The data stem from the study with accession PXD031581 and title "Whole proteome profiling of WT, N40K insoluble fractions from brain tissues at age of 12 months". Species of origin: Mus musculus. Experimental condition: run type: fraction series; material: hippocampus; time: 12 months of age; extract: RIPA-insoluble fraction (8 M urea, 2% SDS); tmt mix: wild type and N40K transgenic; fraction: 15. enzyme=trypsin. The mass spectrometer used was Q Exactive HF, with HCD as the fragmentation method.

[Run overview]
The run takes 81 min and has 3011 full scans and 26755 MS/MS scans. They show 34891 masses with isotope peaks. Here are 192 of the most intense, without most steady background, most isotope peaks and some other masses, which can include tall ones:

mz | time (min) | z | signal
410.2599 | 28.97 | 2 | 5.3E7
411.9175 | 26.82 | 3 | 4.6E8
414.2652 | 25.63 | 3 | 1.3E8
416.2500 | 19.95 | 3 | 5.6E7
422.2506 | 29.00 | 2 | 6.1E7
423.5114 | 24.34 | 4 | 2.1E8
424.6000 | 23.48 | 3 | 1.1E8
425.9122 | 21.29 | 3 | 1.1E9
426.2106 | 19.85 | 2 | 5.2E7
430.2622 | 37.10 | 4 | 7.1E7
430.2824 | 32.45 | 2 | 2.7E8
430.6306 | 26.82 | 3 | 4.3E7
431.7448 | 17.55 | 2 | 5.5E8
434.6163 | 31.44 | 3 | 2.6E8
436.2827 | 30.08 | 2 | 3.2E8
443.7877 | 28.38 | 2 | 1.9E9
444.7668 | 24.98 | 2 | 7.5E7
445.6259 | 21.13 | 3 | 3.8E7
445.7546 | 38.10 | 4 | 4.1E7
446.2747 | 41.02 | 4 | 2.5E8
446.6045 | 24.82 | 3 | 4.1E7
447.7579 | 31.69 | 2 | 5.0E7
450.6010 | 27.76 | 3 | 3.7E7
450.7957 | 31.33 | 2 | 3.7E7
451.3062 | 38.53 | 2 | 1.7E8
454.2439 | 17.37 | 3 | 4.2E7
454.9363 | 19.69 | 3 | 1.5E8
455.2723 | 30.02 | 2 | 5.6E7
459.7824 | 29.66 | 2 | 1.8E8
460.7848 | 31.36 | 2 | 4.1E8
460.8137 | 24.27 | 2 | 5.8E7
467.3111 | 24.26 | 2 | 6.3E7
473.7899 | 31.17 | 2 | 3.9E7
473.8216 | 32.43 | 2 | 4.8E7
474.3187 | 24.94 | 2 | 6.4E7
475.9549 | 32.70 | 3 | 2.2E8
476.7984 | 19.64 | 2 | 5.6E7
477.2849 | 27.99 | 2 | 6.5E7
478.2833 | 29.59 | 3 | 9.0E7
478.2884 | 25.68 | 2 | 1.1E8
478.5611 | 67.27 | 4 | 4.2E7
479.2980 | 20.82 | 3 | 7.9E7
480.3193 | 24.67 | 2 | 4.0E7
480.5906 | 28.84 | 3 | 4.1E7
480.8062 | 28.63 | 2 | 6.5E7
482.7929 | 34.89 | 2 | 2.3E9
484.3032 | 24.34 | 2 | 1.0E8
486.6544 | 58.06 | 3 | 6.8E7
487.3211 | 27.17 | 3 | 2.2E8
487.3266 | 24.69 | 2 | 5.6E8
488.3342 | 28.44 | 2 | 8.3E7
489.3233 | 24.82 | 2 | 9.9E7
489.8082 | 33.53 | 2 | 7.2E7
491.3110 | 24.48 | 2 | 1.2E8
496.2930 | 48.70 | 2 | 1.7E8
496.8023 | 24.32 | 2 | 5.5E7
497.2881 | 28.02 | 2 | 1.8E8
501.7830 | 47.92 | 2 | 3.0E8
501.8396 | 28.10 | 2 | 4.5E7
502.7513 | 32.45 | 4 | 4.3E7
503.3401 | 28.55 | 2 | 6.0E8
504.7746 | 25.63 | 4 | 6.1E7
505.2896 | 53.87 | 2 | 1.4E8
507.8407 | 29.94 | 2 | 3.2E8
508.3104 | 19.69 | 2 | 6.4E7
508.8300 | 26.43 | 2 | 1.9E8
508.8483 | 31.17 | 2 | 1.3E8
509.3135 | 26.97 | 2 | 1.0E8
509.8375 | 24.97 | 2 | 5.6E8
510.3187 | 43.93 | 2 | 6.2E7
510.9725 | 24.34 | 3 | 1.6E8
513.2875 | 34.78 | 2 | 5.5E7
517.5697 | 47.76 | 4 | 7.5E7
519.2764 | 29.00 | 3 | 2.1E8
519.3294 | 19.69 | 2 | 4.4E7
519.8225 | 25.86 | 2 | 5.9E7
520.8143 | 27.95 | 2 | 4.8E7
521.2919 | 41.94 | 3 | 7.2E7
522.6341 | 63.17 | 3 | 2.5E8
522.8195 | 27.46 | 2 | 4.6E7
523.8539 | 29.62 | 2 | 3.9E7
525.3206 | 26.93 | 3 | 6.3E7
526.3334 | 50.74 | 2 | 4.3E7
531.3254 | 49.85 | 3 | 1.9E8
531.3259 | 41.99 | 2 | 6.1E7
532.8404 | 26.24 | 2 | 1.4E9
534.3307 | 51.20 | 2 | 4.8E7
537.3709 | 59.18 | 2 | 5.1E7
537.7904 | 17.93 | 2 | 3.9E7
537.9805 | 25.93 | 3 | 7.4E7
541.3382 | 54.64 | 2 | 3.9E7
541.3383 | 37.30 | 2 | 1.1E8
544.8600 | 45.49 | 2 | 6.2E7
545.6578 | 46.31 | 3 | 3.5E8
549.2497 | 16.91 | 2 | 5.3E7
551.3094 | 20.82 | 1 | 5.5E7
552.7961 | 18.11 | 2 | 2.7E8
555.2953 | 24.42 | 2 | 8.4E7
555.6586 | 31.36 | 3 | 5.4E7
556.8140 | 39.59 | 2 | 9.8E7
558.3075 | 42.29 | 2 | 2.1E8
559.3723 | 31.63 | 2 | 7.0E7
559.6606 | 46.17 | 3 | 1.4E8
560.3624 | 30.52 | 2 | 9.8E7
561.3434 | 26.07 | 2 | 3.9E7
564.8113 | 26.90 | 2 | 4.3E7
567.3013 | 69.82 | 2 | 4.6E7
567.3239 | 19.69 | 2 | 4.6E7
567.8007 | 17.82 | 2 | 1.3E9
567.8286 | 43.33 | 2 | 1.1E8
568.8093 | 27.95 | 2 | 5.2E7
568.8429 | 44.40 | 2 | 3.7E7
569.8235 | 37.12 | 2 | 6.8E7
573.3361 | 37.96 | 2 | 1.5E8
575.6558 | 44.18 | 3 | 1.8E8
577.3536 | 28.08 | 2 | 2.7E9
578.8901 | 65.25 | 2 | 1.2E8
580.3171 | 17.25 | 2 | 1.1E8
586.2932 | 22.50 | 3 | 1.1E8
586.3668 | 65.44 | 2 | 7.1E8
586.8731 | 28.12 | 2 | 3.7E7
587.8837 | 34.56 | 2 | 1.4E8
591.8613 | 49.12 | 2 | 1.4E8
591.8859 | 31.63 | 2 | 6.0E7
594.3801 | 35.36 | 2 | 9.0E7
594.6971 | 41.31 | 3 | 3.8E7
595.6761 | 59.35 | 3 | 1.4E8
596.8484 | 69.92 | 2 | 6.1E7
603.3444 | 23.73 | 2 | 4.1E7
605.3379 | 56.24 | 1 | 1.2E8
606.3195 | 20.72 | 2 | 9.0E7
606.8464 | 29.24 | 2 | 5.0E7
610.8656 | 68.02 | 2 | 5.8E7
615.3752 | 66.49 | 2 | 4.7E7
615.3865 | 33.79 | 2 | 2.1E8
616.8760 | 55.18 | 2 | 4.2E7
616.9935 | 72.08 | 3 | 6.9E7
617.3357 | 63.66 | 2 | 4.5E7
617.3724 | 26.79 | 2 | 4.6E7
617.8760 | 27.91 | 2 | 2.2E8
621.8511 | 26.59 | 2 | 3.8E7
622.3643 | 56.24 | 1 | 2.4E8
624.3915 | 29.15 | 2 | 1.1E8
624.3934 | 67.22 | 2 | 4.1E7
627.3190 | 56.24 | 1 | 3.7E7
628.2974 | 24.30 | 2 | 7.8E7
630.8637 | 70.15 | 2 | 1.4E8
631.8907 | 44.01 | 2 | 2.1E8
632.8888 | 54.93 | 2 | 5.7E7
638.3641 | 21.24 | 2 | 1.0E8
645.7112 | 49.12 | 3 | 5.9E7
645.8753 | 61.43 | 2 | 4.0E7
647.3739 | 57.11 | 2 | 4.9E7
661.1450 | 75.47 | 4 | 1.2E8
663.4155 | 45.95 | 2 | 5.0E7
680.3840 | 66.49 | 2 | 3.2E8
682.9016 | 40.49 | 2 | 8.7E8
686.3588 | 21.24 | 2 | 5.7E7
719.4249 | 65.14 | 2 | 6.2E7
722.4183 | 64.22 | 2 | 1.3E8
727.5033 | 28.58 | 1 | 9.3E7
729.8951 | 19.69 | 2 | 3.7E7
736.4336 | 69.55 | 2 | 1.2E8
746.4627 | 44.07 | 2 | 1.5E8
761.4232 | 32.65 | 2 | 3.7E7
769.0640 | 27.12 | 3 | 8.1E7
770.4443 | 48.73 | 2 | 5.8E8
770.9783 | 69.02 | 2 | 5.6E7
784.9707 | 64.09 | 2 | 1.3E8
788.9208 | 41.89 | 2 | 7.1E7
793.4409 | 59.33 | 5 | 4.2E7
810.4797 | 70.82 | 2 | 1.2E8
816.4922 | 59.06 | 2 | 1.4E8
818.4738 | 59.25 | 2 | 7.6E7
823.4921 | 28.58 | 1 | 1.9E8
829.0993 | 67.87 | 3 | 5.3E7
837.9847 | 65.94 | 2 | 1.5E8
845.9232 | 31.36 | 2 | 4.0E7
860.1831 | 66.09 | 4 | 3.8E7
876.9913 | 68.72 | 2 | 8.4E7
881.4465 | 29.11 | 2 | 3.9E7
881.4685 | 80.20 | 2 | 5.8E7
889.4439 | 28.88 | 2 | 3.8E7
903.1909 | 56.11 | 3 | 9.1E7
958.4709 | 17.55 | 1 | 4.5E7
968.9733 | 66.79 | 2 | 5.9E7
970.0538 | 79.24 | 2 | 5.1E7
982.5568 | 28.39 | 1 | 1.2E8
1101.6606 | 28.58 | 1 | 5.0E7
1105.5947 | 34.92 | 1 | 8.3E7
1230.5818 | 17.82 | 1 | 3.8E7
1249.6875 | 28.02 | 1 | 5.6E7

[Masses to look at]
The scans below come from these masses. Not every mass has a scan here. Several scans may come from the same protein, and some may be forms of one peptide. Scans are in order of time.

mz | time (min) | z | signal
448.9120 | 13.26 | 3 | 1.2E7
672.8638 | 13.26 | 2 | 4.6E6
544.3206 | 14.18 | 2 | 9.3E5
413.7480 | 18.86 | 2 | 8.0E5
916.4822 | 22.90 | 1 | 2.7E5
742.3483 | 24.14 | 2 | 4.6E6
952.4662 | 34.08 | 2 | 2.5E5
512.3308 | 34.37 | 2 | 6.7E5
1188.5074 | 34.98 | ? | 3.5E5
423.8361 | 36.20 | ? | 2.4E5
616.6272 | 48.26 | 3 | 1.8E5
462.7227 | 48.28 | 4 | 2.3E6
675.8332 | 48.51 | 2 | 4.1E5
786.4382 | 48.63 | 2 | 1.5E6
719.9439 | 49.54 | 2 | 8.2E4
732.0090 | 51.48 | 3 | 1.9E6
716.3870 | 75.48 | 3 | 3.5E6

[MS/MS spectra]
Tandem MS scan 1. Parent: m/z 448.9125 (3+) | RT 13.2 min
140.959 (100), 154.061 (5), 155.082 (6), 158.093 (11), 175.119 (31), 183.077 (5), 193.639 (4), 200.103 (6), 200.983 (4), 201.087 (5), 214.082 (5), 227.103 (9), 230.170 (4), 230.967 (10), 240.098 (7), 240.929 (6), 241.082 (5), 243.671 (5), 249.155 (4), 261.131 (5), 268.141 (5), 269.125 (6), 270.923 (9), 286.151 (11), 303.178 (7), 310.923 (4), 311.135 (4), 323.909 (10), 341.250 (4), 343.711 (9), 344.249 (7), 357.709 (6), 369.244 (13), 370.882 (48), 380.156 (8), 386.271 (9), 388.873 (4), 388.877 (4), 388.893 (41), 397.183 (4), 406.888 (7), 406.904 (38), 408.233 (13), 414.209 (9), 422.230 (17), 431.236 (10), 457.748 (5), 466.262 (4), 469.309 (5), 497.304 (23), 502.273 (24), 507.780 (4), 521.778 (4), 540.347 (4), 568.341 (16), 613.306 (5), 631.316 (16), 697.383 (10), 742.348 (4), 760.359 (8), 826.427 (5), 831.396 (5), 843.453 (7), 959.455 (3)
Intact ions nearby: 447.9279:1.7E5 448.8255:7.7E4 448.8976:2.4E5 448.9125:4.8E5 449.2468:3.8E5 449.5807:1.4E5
Fragment assignments:
y1-NH3 158.093
y1 175.119
b1^2 193.639
whole tag 230.170
b2-NH3^2 249.155
y2-NH3 286.151
y2 303.178
b4^2 357.709
b1 386.271
y3-NH3 414.209
b5^2 422.230
y3 431.236
b6^2 457.748
b2-NH3 497.304
y4 502.273
b7^2 521.778
b3-NH3 568.341
y5-H2O 613.306
y5 631.316
b4-NH3 697.383
y6-H2O 742.348
y6 760.359
b5-NH3 826.427
y7 831.396
b5 843.453
y8 959.455
Best candidate: (tmt)-RQAEEAQQR
Confidence in the match: 99%

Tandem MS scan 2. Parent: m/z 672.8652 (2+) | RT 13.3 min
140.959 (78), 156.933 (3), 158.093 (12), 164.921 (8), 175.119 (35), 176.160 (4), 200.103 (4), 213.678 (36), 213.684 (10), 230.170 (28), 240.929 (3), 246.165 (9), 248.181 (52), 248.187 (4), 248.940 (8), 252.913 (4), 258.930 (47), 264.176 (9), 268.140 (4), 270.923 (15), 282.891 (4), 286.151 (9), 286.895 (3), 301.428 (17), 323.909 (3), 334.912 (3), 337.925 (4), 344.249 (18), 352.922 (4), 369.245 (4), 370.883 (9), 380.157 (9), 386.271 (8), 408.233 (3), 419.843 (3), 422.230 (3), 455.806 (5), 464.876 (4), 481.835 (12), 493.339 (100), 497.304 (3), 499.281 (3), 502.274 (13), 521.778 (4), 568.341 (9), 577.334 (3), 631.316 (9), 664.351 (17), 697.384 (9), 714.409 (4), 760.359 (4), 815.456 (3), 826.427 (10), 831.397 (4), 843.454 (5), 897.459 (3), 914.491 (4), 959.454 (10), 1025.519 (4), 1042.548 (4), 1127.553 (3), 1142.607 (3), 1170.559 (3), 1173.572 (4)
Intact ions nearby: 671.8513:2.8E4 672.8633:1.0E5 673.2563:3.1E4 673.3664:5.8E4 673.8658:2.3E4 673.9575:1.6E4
Same neutral mass as scan 1, at another charge and at about the same time. The peaks in common include that scan's b5^2, b7^2, y1, y4, y5, y6, y7 and y8.
Fragment assignments:
y1-NH3 158.093
y1 175.119
whole tag 230.170
y2-NH3 286.151
b1 386.271
b5^2 422.230
b2-NH3 497.304
y4 502.274
b7^2 521.778
b3-NH3 568.341
y5 631.316
p-NH3^2 664.351
b4-NH3 697.384
b4 714.409
y6 760.359
a5 815.456
b5-NH3 826.427
y7 831.397
b5 843.454
b6-NH3 897.459
b6 914.491
y8 959.454
b7-NH3 1025.519
b7 1042.548
Best candidate: (tmt)-RQAEEAQQR
Confidence in the match: 99%

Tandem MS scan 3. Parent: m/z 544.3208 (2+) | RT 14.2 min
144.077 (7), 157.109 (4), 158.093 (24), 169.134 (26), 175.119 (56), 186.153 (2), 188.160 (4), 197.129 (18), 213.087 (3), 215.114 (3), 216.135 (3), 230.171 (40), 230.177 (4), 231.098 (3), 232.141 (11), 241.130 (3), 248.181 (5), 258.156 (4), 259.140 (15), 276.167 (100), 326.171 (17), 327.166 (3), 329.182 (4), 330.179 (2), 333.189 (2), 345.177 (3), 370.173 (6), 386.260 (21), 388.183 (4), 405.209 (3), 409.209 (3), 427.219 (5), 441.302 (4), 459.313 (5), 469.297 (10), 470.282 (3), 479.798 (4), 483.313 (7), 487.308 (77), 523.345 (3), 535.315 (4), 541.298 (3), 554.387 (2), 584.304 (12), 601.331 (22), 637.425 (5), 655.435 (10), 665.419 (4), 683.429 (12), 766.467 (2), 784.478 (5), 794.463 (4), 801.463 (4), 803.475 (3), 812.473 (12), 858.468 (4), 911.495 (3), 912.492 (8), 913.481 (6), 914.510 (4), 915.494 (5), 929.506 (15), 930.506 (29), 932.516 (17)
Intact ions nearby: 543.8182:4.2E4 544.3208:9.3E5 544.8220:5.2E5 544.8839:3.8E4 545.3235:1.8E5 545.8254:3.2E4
Fragment assignments:
y1-H2O 157.109
y1-NH3 158.093
PV-CO internal 169.134
y1 175.119
PV internal 197.129
ET-H2O internal 213.087
whole tag 230.171
ET internal 231.098
y2-H2O 258.156
y2-NH3 259.140
y2 276.167
PVE internal 326.171
y3-NH3 388.183
y3 405.209
PVET internal 427.219
a2 459.313
b2-H2O 469.297
b2-NH3 470.282
y6^2 479.798
b2 487.308
p-H2O^2 535.315
K(tmt)PV internal 554.387
y5-NH3 584.304
y5 601.331
a4 655.435
b4-H2O 665.419
b4 683.429
a5 784.478
b5-H2O 794.463
b5 812.473
Best candidate: EK(tmt)PVETR
Confidence in the match: 98%

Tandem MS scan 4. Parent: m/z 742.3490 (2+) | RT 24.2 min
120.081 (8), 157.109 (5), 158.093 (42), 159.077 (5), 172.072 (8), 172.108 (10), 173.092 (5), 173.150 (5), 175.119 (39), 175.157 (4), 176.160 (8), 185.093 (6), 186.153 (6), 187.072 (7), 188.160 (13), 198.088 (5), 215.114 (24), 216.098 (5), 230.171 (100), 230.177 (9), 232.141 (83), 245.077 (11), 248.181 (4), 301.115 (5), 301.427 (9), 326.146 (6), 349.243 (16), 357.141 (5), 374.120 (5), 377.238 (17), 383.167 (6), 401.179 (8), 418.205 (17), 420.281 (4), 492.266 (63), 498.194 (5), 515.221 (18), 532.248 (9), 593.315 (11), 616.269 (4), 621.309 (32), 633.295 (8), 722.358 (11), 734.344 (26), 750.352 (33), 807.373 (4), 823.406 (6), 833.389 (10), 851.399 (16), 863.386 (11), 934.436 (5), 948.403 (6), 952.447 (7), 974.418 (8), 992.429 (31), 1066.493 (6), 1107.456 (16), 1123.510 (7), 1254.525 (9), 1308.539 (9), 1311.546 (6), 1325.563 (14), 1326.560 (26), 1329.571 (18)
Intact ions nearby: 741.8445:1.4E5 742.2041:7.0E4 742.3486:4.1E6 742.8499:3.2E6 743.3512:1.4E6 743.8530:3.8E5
Fragment assignments:
immonium F 120.081
y1-H2O 157.109
y1-NH3 158.093
GE-CO internal 159.077
NG internal 172.072
y1 175.119
GE internal 187.072
TN-H2O internal 198.088
y2-NH3 215.114
TN internal 216.098
whole tag 230.171
y2 232.141
DE internal 245.077
NGE internal 301.115
a1 349.243
DEE internal 374.120
b1 377.238
y4-NH3 401.179
y4 418.205
b2 492.266
y5-NH3 515.221
y5 532.248
a3 593.315
y6-NH3 616.269
b3 621.309
y6 633.295
a4 722.358
y7 734.344
b4 750.352
a5 823.406
b5-H2O 833.389
b5 851.399
y8 863.386
b6-H2O 934.436
b6 952.447
y9-H2O 974.418
y9 992.429
b7 1066.493
y10 1107.456
b8 1123.510
Best candidate: (tmt)-FDEETTNGEGR
Confidence in the match: 99%

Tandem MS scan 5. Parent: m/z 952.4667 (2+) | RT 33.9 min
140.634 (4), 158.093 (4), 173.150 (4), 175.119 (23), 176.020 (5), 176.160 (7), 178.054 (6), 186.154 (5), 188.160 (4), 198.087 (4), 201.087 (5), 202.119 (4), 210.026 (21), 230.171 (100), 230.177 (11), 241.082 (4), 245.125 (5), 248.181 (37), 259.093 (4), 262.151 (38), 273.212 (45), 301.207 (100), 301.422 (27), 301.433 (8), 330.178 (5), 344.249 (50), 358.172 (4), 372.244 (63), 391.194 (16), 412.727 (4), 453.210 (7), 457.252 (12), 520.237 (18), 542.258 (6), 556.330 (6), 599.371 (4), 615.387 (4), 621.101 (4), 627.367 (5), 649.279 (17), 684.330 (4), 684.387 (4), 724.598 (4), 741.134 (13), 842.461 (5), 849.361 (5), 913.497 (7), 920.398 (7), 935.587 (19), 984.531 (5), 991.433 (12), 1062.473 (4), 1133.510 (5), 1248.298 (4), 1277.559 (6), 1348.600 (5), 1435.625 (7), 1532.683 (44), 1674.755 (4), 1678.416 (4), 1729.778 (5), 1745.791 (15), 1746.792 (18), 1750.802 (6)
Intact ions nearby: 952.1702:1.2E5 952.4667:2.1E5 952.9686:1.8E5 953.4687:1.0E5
Fragment assignments:
y1-NH3 158.093
y1 175.119
AE internal 201.087
whole tag 230.171
EE-H2O internal 241.082
y2-NH3 245.125
EE internal 259.093
y2 262.151
a1 273.212
b1 301.207
a2 344.249
b2 372.244
y3 391.194
y4 520.237
b4 556.330
a5 599.371
b5 627.367
y5 649.279
b6 684.387
b8 842.461
y7 849.361
b9 913.497
y8 920.398
b10 984.531
y9 991.433
y10 1062.473
y11 1133.510
y13 1277.559
y14 1348.600
y15 1435.625
y16 1532.683
Best candidate: (tmt)-AAPSAGSAAAAAEEEESR
Confidence in the match: 99%

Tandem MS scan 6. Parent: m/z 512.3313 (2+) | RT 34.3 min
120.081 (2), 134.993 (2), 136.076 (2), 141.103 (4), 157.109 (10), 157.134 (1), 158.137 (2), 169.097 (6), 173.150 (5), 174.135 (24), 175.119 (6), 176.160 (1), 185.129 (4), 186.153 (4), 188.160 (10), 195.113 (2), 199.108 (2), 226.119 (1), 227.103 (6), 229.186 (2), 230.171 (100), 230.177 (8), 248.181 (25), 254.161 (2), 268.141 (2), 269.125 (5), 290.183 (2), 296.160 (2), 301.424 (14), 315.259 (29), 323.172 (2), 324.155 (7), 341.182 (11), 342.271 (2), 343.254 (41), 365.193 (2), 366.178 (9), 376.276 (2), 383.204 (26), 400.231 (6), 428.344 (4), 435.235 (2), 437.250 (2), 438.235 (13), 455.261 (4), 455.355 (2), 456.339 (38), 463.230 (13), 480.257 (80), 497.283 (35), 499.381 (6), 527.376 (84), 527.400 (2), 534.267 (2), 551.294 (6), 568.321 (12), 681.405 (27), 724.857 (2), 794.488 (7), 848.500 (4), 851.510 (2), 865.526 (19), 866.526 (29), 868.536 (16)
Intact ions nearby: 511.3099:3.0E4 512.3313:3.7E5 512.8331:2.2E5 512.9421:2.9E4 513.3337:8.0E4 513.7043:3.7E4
Fragment assignments: -
Best candidate: unknown

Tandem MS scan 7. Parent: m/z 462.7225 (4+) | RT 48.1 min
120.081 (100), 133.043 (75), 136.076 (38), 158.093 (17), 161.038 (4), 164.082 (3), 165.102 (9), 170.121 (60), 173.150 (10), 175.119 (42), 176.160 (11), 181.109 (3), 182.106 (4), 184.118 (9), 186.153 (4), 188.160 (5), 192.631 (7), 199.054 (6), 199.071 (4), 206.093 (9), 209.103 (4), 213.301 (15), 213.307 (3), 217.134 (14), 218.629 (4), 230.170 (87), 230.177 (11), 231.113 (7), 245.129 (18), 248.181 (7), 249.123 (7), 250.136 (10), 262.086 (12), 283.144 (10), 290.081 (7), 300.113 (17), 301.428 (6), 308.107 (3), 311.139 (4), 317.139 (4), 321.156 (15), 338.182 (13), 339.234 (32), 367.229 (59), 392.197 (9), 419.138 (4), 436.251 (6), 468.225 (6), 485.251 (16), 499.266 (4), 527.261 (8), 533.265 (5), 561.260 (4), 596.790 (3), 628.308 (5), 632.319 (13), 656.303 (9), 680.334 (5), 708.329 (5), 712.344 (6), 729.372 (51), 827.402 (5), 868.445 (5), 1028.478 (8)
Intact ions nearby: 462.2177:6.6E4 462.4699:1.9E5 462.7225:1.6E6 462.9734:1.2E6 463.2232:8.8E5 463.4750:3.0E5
Fragment assignments:
immonium F 120.081
immonium C(cam) 133.043
immonium Y 136.076
y1-NH3 158.093
y1 175.119
b1^2 184.118
PF-CO internal 217.134
whole tag 230.170
PF internal 245.129
C(cam)E-CO internal 262.086
FY-CO internal 283.144
C(cam)E internal 290.081
FC(cam) internal 308.107
FY internal 311.139
C(cam)R internal 317.139
y2-NH3 321.156
y2 338.182
a1 339.234
b1 367.229
PFF internal 392.197
y3-NH3 468.225
y3 485.251
a2 499.266
b2 527.261
FC(cam)RP internal 561.260
y8^2 596.790
a3 628.308
y4 632.319
b3 656.303
y5-NH3 712.344
y5 729.372
y6-NH3 868.445
y7-NH3 1028.478
Best candidate: (tmt)-HC(cam)EFC(cam)RPFFYR
Confidence in the match: 99%

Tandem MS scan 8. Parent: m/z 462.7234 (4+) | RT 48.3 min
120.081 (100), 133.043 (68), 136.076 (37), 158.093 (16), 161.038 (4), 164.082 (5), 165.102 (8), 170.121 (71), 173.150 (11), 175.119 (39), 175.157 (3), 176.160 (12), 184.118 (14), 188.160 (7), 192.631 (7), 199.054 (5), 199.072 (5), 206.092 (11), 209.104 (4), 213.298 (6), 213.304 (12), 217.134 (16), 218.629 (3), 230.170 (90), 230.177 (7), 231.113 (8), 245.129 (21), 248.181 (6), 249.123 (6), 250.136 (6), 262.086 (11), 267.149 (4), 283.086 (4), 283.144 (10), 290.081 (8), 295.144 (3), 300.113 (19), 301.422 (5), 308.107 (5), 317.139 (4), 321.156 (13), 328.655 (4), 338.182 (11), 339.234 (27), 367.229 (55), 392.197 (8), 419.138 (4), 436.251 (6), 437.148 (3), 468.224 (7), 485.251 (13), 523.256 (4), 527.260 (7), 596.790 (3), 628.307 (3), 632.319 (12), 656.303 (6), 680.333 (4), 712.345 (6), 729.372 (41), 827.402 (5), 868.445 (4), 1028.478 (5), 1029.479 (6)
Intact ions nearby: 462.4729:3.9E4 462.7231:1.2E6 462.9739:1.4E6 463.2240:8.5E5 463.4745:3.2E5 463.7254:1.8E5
Same precursor as scan 7 and at about the same time. The peaks in common include that scan's b2, b3, y1, y2, y3, y4, y5 and y8^2.
Fragment assignments:
immonium F 120.081
immonium C(cam) 133.043
immonium Y 136.076
y1-NH3 158.093
y1 175.119
b1^2 184.118
PF-CO internal 217.134
whole tag 230.170
PF internal 245.129
C(cam)E-CO internal 262.086
FF-CO internal 267.149
C(cam)E internal 290.081
FF internal 295.144
FC(cam) internal 308.107
C(cam)R internal 317.139
y2-NH3 321.156
b3^2 328.655
y2 338.182
a1 339.234
b1 367.229
PFF internal 392.197
C(cam)EF-H2O internal 419.138
C(cam)EF internal 437.148
y3-NH3 468.224
y3 485.251
y7^2 523.256
b2 527.260
y8^2 596.790
a3 628.307
y4 632.319
b3 656.303
y5-NH3 712.345
y5 729.372
y6-NH3 868.445
y7-NH3 1028.478
y7-NH3+i 1029.479
Best candidate: (tmt)-HC(cam)EFC(cam)RPFFYR
Confidence in the match: 99%

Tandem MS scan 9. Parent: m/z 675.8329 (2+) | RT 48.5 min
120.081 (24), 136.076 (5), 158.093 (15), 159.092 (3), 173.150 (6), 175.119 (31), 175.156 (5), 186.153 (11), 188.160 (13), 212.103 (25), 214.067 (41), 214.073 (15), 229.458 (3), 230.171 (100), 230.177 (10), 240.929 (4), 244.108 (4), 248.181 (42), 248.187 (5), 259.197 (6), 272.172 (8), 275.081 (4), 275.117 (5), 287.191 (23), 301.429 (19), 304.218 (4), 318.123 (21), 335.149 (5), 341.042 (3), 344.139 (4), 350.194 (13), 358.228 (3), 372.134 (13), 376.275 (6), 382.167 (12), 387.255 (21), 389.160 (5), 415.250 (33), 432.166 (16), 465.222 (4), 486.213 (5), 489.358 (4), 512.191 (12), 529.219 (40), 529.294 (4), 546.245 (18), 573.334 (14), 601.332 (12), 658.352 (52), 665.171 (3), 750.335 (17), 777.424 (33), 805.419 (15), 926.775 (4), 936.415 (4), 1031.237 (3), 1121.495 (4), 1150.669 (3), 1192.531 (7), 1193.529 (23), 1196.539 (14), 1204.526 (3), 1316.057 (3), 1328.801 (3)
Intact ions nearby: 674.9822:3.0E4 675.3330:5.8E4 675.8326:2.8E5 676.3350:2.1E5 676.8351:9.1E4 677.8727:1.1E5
Fragment assignments:
immonium F 120.081
y1-NH3 158.093
immonium W 159.092
y1 175.119
PN internal 212.103
whole tag 230.171
WG internal 244.108
a1 259.197
NC(cam) internal 275.081
b1 287.191
y2-NH3 318.123
y2 335.149
PNC(cam) internal 372.134
a2 387.255
b2 415.250
y3-NH3 432.166
y4-NH3 529.219
y4 546.245
a3 573.334
b3 601.332
b4 658.352
y6 750.335
a5 777.424
b5 805.419
y7 936.415
Best candidate: (tmt)-GQWGFPNC(cam)R
Confidence in the match: 99%

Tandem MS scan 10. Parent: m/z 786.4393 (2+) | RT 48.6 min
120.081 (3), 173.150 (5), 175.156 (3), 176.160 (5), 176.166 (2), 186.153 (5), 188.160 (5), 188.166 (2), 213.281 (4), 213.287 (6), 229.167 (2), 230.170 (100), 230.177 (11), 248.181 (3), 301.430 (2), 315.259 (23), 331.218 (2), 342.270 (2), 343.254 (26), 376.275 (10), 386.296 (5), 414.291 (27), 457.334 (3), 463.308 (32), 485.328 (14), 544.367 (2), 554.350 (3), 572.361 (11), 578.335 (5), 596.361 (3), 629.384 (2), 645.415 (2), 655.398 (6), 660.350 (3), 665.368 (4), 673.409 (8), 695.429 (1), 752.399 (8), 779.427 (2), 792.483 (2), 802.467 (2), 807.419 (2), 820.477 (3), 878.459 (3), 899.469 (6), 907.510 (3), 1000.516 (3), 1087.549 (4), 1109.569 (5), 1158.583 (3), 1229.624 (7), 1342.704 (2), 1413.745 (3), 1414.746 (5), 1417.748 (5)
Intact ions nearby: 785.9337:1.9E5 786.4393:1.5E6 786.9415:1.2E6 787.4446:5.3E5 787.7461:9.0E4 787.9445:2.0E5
Fragment assignments:
immonium F 120.081
whole tag 230.170
a1 315.259
b1 343.254
y1 376.275
a2 386.296
b2 414.291
a3 457.334
y2 463.308
b3 485.328
a4 544.367
b4-H2O 554.350
b4 572.361
y3 578.335
a5 645.415
b5-H2O 655.398
y4 665.368
b5 673.409
y5 752.399
a6 792.483
b6-H2O 802.467
b6 820.477
y6 899.469
b7 907.510
y7 1000.516
y8 1087.549
b9 1109.569
y9 1158.583
y10 1229.624
Best candidate: (tmt)-IAASTFSSDSK(tmt)
Confidence in the match: 99%

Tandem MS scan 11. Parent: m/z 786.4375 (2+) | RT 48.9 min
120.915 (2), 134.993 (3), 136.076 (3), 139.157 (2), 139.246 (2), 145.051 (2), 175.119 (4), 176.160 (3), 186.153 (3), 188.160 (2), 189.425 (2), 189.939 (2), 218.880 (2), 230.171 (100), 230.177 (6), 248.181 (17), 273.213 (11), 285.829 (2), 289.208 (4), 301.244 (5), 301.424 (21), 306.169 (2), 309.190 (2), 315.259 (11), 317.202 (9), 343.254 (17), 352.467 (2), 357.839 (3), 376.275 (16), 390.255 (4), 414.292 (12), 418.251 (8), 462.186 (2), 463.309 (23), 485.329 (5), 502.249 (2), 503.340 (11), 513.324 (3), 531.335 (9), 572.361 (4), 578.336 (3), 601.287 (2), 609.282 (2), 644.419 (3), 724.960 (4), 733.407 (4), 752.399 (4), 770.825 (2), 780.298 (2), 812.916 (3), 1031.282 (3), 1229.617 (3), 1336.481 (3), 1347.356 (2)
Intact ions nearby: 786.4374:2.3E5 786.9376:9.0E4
Same precursor as scan 10 and at about the same time. The peaks in common include scan 10's b2, b3, b4, y1, y2, y3, y5 and y10.
Fragment assignments:
whole tag 230.171
a1 315.259
b1 343.254
y1 376.275
b2 414.292
y2 463.309
b3 485.329
b4 572.361
y3 578.336
y5 752.399
y10 1229.617
Best candidate: (tmt)-IAASTFSSDSK(tmt)
Confidence in the match: 99%

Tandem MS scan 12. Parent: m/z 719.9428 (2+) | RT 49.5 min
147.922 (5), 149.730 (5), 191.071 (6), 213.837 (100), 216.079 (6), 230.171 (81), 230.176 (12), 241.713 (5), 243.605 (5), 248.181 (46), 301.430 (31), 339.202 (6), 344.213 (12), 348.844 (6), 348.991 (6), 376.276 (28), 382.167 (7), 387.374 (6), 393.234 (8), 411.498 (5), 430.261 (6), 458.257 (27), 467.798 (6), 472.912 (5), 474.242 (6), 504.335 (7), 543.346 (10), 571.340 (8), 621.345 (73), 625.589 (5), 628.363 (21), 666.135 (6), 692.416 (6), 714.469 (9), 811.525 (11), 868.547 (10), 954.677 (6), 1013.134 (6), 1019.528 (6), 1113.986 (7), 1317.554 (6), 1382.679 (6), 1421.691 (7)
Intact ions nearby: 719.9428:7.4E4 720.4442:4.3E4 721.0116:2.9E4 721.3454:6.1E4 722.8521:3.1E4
Fragment assignments:
whole tag 230.171
PLQ internal 339.202
b1 344.213
y1 376.276
a2 430.261
b2 458.257
y2 504.335
a3 543.346
b3 571.340
b4 628.363
y4 714.469
y5 811.525
y6 868.547
Best candidate: (tmt)-NNLGPPLQK(tmt)
Confidence in the match: 99%

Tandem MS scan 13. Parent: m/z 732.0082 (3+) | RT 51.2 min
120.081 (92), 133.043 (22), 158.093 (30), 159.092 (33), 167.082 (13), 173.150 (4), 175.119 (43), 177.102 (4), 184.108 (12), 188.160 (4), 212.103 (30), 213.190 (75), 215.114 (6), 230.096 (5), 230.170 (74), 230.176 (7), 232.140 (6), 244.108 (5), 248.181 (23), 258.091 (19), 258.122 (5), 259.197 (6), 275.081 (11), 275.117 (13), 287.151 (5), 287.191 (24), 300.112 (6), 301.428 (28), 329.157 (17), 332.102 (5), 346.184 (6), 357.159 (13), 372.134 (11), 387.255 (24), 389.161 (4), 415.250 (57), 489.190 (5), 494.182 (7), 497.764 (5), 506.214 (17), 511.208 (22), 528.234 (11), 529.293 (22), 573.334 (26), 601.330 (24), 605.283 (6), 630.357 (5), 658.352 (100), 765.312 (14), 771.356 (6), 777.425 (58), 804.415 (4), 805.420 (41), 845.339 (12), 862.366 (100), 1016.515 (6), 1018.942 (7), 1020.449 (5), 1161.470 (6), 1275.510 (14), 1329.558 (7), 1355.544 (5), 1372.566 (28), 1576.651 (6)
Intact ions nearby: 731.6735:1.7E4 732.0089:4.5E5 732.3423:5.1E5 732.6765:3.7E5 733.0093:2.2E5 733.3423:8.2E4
Relative to scan 9, the neutral mass is about 843.35 Da heavier. The peaks in common include that scan's b1, b2, b3, b4, b5 and y1.
Fragment assignments:
immonium F 120.081
immonium C(cam) 133.043
y1-NH3 158.093
immonium W 159.092
y1 175.119
PN-CO internal 184.108
PN internal 212.103
y2-NH3 215.114
PC(cam)-CO internal 230.096
whole tag 230.170
y2 232.140
WG internal 244.108
PC(cam) internal 258.091
a1 259.197
NC(cam) internal 275.081
b1 287.191
y3-NH3 329.157
C(cam)NG internal 332.102
y3 346.184
PC(cam)V internal 357.159
PNC(cam) internal 372.134
a2 387.255
b2 415.250
y4-NH3 489.190
y4 506.214
PNC(cam)R internal 528.234
a3 573.334
b3 601.330
y5 605.283
a4 630.357
b4 658.352
y6 765.312
a5 777.425
b5 805.420
y7-NH3 845.339
y7 862.366
b7 1016.515
y9-NH3 1161.470
y10-NH3 1275.510
y11-NH3 1372.566
y13-NH3 1576.651
Best candidate: (tmt)-GQWGFPNC(cam)RPC(cam)VC(cam)NGR
Confidence in the match: 99%

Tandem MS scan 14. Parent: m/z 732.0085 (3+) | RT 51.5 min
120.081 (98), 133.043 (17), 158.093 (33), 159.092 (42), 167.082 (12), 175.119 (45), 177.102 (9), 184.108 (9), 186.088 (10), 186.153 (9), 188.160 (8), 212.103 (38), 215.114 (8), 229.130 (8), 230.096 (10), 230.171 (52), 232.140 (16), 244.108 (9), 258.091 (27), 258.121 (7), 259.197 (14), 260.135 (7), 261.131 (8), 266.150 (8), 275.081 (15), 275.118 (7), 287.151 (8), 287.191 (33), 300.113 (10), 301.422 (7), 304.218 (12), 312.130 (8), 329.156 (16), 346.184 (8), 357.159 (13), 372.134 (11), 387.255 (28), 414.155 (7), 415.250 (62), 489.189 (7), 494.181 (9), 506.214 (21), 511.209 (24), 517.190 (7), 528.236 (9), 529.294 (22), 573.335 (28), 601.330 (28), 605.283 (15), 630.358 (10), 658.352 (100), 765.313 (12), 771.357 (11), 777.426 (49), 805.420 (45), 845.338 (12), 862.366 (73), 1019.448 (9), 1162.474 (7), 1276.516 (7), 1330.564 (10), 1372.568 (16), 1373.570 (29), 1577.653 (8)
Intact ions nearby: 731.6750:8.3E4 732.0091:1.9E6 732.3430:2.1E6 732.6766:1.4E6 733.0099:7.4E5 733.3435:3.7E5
Same precursor as scan 13 and at about the same time. Recurring here: scan 13's b5, y1, y2, y3, y4, y5, y6 and y7.
Fragment assignments:
immonium F 120.081
immonium C(cam) 133.043
y1-NH3 158.093
immonium W 159.092
y1 175.119
PN-CO internal 184.108
PN internal 212.103
y2-NH3 215.114
PC(cam)-CO internal 230.096
whole tag 230.171
y2 232.140
WG internal 244.108
PC(cam) internal 258.091
a1 259.197
NC(cam) internal 275.081
b1 287.191
y3-NH3 329.156
y3 346.184
PC(cam)V internal 357.159
PNC(cam) internal 372.134
a2 387.255
b2 415.250
y4-NH3 489.189
y4 506.214
PC(cam)VC(cam) internal 517.190
PNC(cam)R internal 528.236
a3 573.335
b3 601.330
y5 605.283
a4 630.358
b4 658.352
y6 765.313
a5 777.426
b5 805.420
y7-NH3 845.338
y7 862.366
y11-NH3 1372.568
Best candidate: (tmt)-GQWGFPNC(cam)RPC(cam)VC(cam)NGR
Confidence in the match: 99%

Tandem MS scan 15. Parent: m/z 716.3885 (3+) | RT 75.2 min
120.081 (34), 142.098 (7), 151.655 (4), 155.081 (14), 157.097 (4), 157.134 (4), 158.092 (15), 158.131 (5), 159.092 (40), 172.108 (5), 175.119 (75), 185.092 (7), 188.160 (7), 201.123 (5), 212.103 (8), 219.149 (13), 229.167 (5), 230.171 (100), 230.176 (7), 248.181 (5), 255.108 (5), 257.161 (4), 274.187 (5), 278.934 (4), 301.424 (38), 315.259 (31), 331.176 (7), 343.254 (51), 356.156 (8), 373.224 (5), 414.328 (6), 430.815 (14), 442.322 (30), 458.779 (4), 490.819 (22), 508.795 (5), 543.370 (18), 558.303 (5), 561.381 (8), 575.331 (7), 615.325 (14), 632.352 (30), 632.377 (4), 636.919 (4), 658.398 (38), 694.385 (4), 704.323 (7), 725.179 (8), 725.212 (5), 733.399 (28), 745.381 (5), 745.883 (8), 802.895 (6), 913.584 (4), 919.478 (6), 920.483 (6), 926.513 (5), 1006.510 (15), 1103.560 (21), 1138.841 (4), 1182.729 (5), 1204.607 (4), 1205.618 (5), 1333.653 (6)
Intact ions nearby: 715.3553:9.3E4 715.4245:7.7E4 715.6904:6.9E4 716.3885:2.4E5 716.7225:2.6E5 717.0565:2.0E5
Fragment assignments:
immonium F 120.081
GP internal 155.081
PS-CO internal 157.097
y1-NH3 158.092
immonium W 159.092
y1 175.119
PS internal 185.092
VT internal 201.123
GPG internal 212.103
whole tag 230.171
y2-NH3 257.161
y2 274.187
a1 315.259
b1 343.254
a2 414.328
b2 442.322
b3 543.370
y5-NH3 558.303
y5 575.331
y6-NH3 615.325
y6 632.352
b4 658.398
y7 733.399
y13^2 745.381
y13^2+i 745.883
y14^2 802.895
y8 919.478
y8+i 920.483
b6-NH3 926.513
y9 1006.510
y10 1103.560
y11 1204.607
y11+i 1205.618
y12 1333.653
Best candidate: (tmt)-LVTN(deam)RETPSWTGPGFVR
Confidence in the match: 90%

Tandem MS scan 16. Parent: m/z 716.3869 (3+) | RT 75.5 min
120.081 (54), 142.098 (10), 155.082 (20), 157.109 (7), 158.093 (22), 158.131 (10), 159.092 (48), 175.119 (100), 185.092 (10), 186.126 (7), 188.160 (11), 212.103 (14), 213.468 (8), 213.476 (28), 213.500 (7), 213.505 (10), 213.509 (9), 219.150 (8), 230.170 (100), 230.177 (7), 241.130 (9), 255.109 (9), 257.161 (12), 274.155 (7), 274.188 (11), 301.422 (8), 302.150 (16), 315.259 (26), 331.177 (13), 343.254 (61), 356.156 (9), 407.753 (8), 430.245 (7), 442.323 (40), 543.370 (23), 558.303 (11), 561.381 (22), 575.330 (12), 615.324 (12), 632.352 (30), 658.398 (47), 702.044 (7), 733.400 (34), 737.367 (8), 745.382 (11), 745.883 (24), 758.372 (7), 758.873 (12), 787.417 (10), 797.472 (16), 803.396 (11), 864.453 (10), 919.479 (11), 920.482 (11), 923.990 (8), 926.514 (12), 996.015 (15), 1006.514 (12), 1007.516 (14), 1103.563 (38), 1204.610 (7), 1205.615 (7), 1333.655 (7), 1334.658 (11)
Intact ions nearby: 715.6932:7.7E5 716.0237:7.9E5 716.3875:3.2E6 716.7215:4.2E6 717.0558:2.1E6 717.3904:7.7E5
The same precursor as scan 15 and at about the same time. Recurring here: scan 15's y6, y7, y8, y9, y10, y11, y12 and y13^2.
Fragment assignments:
immonium F 120.081
GP internal 155.082
y1-H2O 157.109
y1-NH3 158.093
immonium W 159.092
y1 175.119
PS internal 185.092
GPG internal 212.103
whole tag 230.170
y2-NH3 257.161
y2 274.188
PGF internal 302.150
a1 315.259
b1 343.254
b5^2 407.753
b2 442.323
b3 543.370
y5-NH3 558.303
y5 575.330
y6-NH3 615.324
y6 632.352
b4 658.398
y7 733.400
y13^2 745.382
b5-NH3 797.472
y8 919.479
y8+i 920.482
b6-NH3 926.514
y9 1006.514
y9+i 1007.516
y10 1103.563
y11 1204.610
y11+i 1205.615
y12 1333.655
Best candidate: (tmt)-LVTN(deam)RETPSWTGPGFVR
Confidence in the match: 99%

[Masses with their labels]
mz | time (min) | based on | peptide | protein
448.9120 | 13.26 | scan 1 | (tmt)-RQAEEAQQR | Lamb2
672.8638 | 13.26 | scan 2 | (tmt)-RQAEEAQQR | Lamb2
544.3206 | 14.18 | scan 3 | EK(tmt)PVETR | Tmod2
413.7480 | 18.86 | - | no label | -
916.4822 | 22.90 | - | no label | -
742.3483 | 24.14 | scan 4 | (tmt)-FDEETTNGEGR | Tmod2
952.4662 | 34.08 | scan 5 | (tmt)-AAPSAGSAAAAAEEEESR | Utp18
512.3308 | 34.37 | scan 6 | no label | -
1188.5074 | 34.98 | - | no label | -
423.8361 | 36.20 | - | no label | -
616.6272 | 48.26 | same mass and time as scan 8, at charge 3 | (tmt)-HC(cam)EFC(cam)RPFFYR | Lamb2
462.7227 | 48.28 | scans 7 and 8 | (tmt)-HC(cam)EFC(cam)RPFFYR | Lamb2
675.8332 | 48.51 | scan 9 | (tmt)-GQWGFPNC(cam)R | Lamb2
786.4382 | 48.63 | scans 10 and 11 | (tmt)-IAASTFSSDSK(tmt) | Utp18
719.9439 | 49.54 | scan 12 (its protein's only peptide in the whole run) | (tmt)-NNLGPPLQK(tmt) | Gpatch8 (rests on one peptide)
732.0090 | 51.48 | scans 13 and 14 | (tmt)-GQWGFPNC(cam)RPC(cam)VC(cam)NGR | Lamb2
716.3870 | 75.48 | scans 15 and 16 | (tmt)-LVTN(deam)RETPSWTGPGFVR | Lamb2

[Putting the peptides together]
- Scans 1, 2, 7, 8, 9, 13, 14, 15 and 16: 5 peptides of Laminin subunit beta-2 (Lamb2, Q61292). These scans cover residues 388-398, 588-604, 868-883 and 1483-1491 of its 1799 residues.
- Scans 3 and 4: 2 peptides of Tropomodulin-2 (Tmod2, Q9JKK7). These scans cover residues 102-108 and 149-159 of its 351 residues.
- Scans 5, 10 and 11: 2 peptides of U3 small nucleolar RNA-associated protein 18 homolog (Utp18, Q5SSI6). These scans cover residues 48-65 and 381-391 of its 552 residues.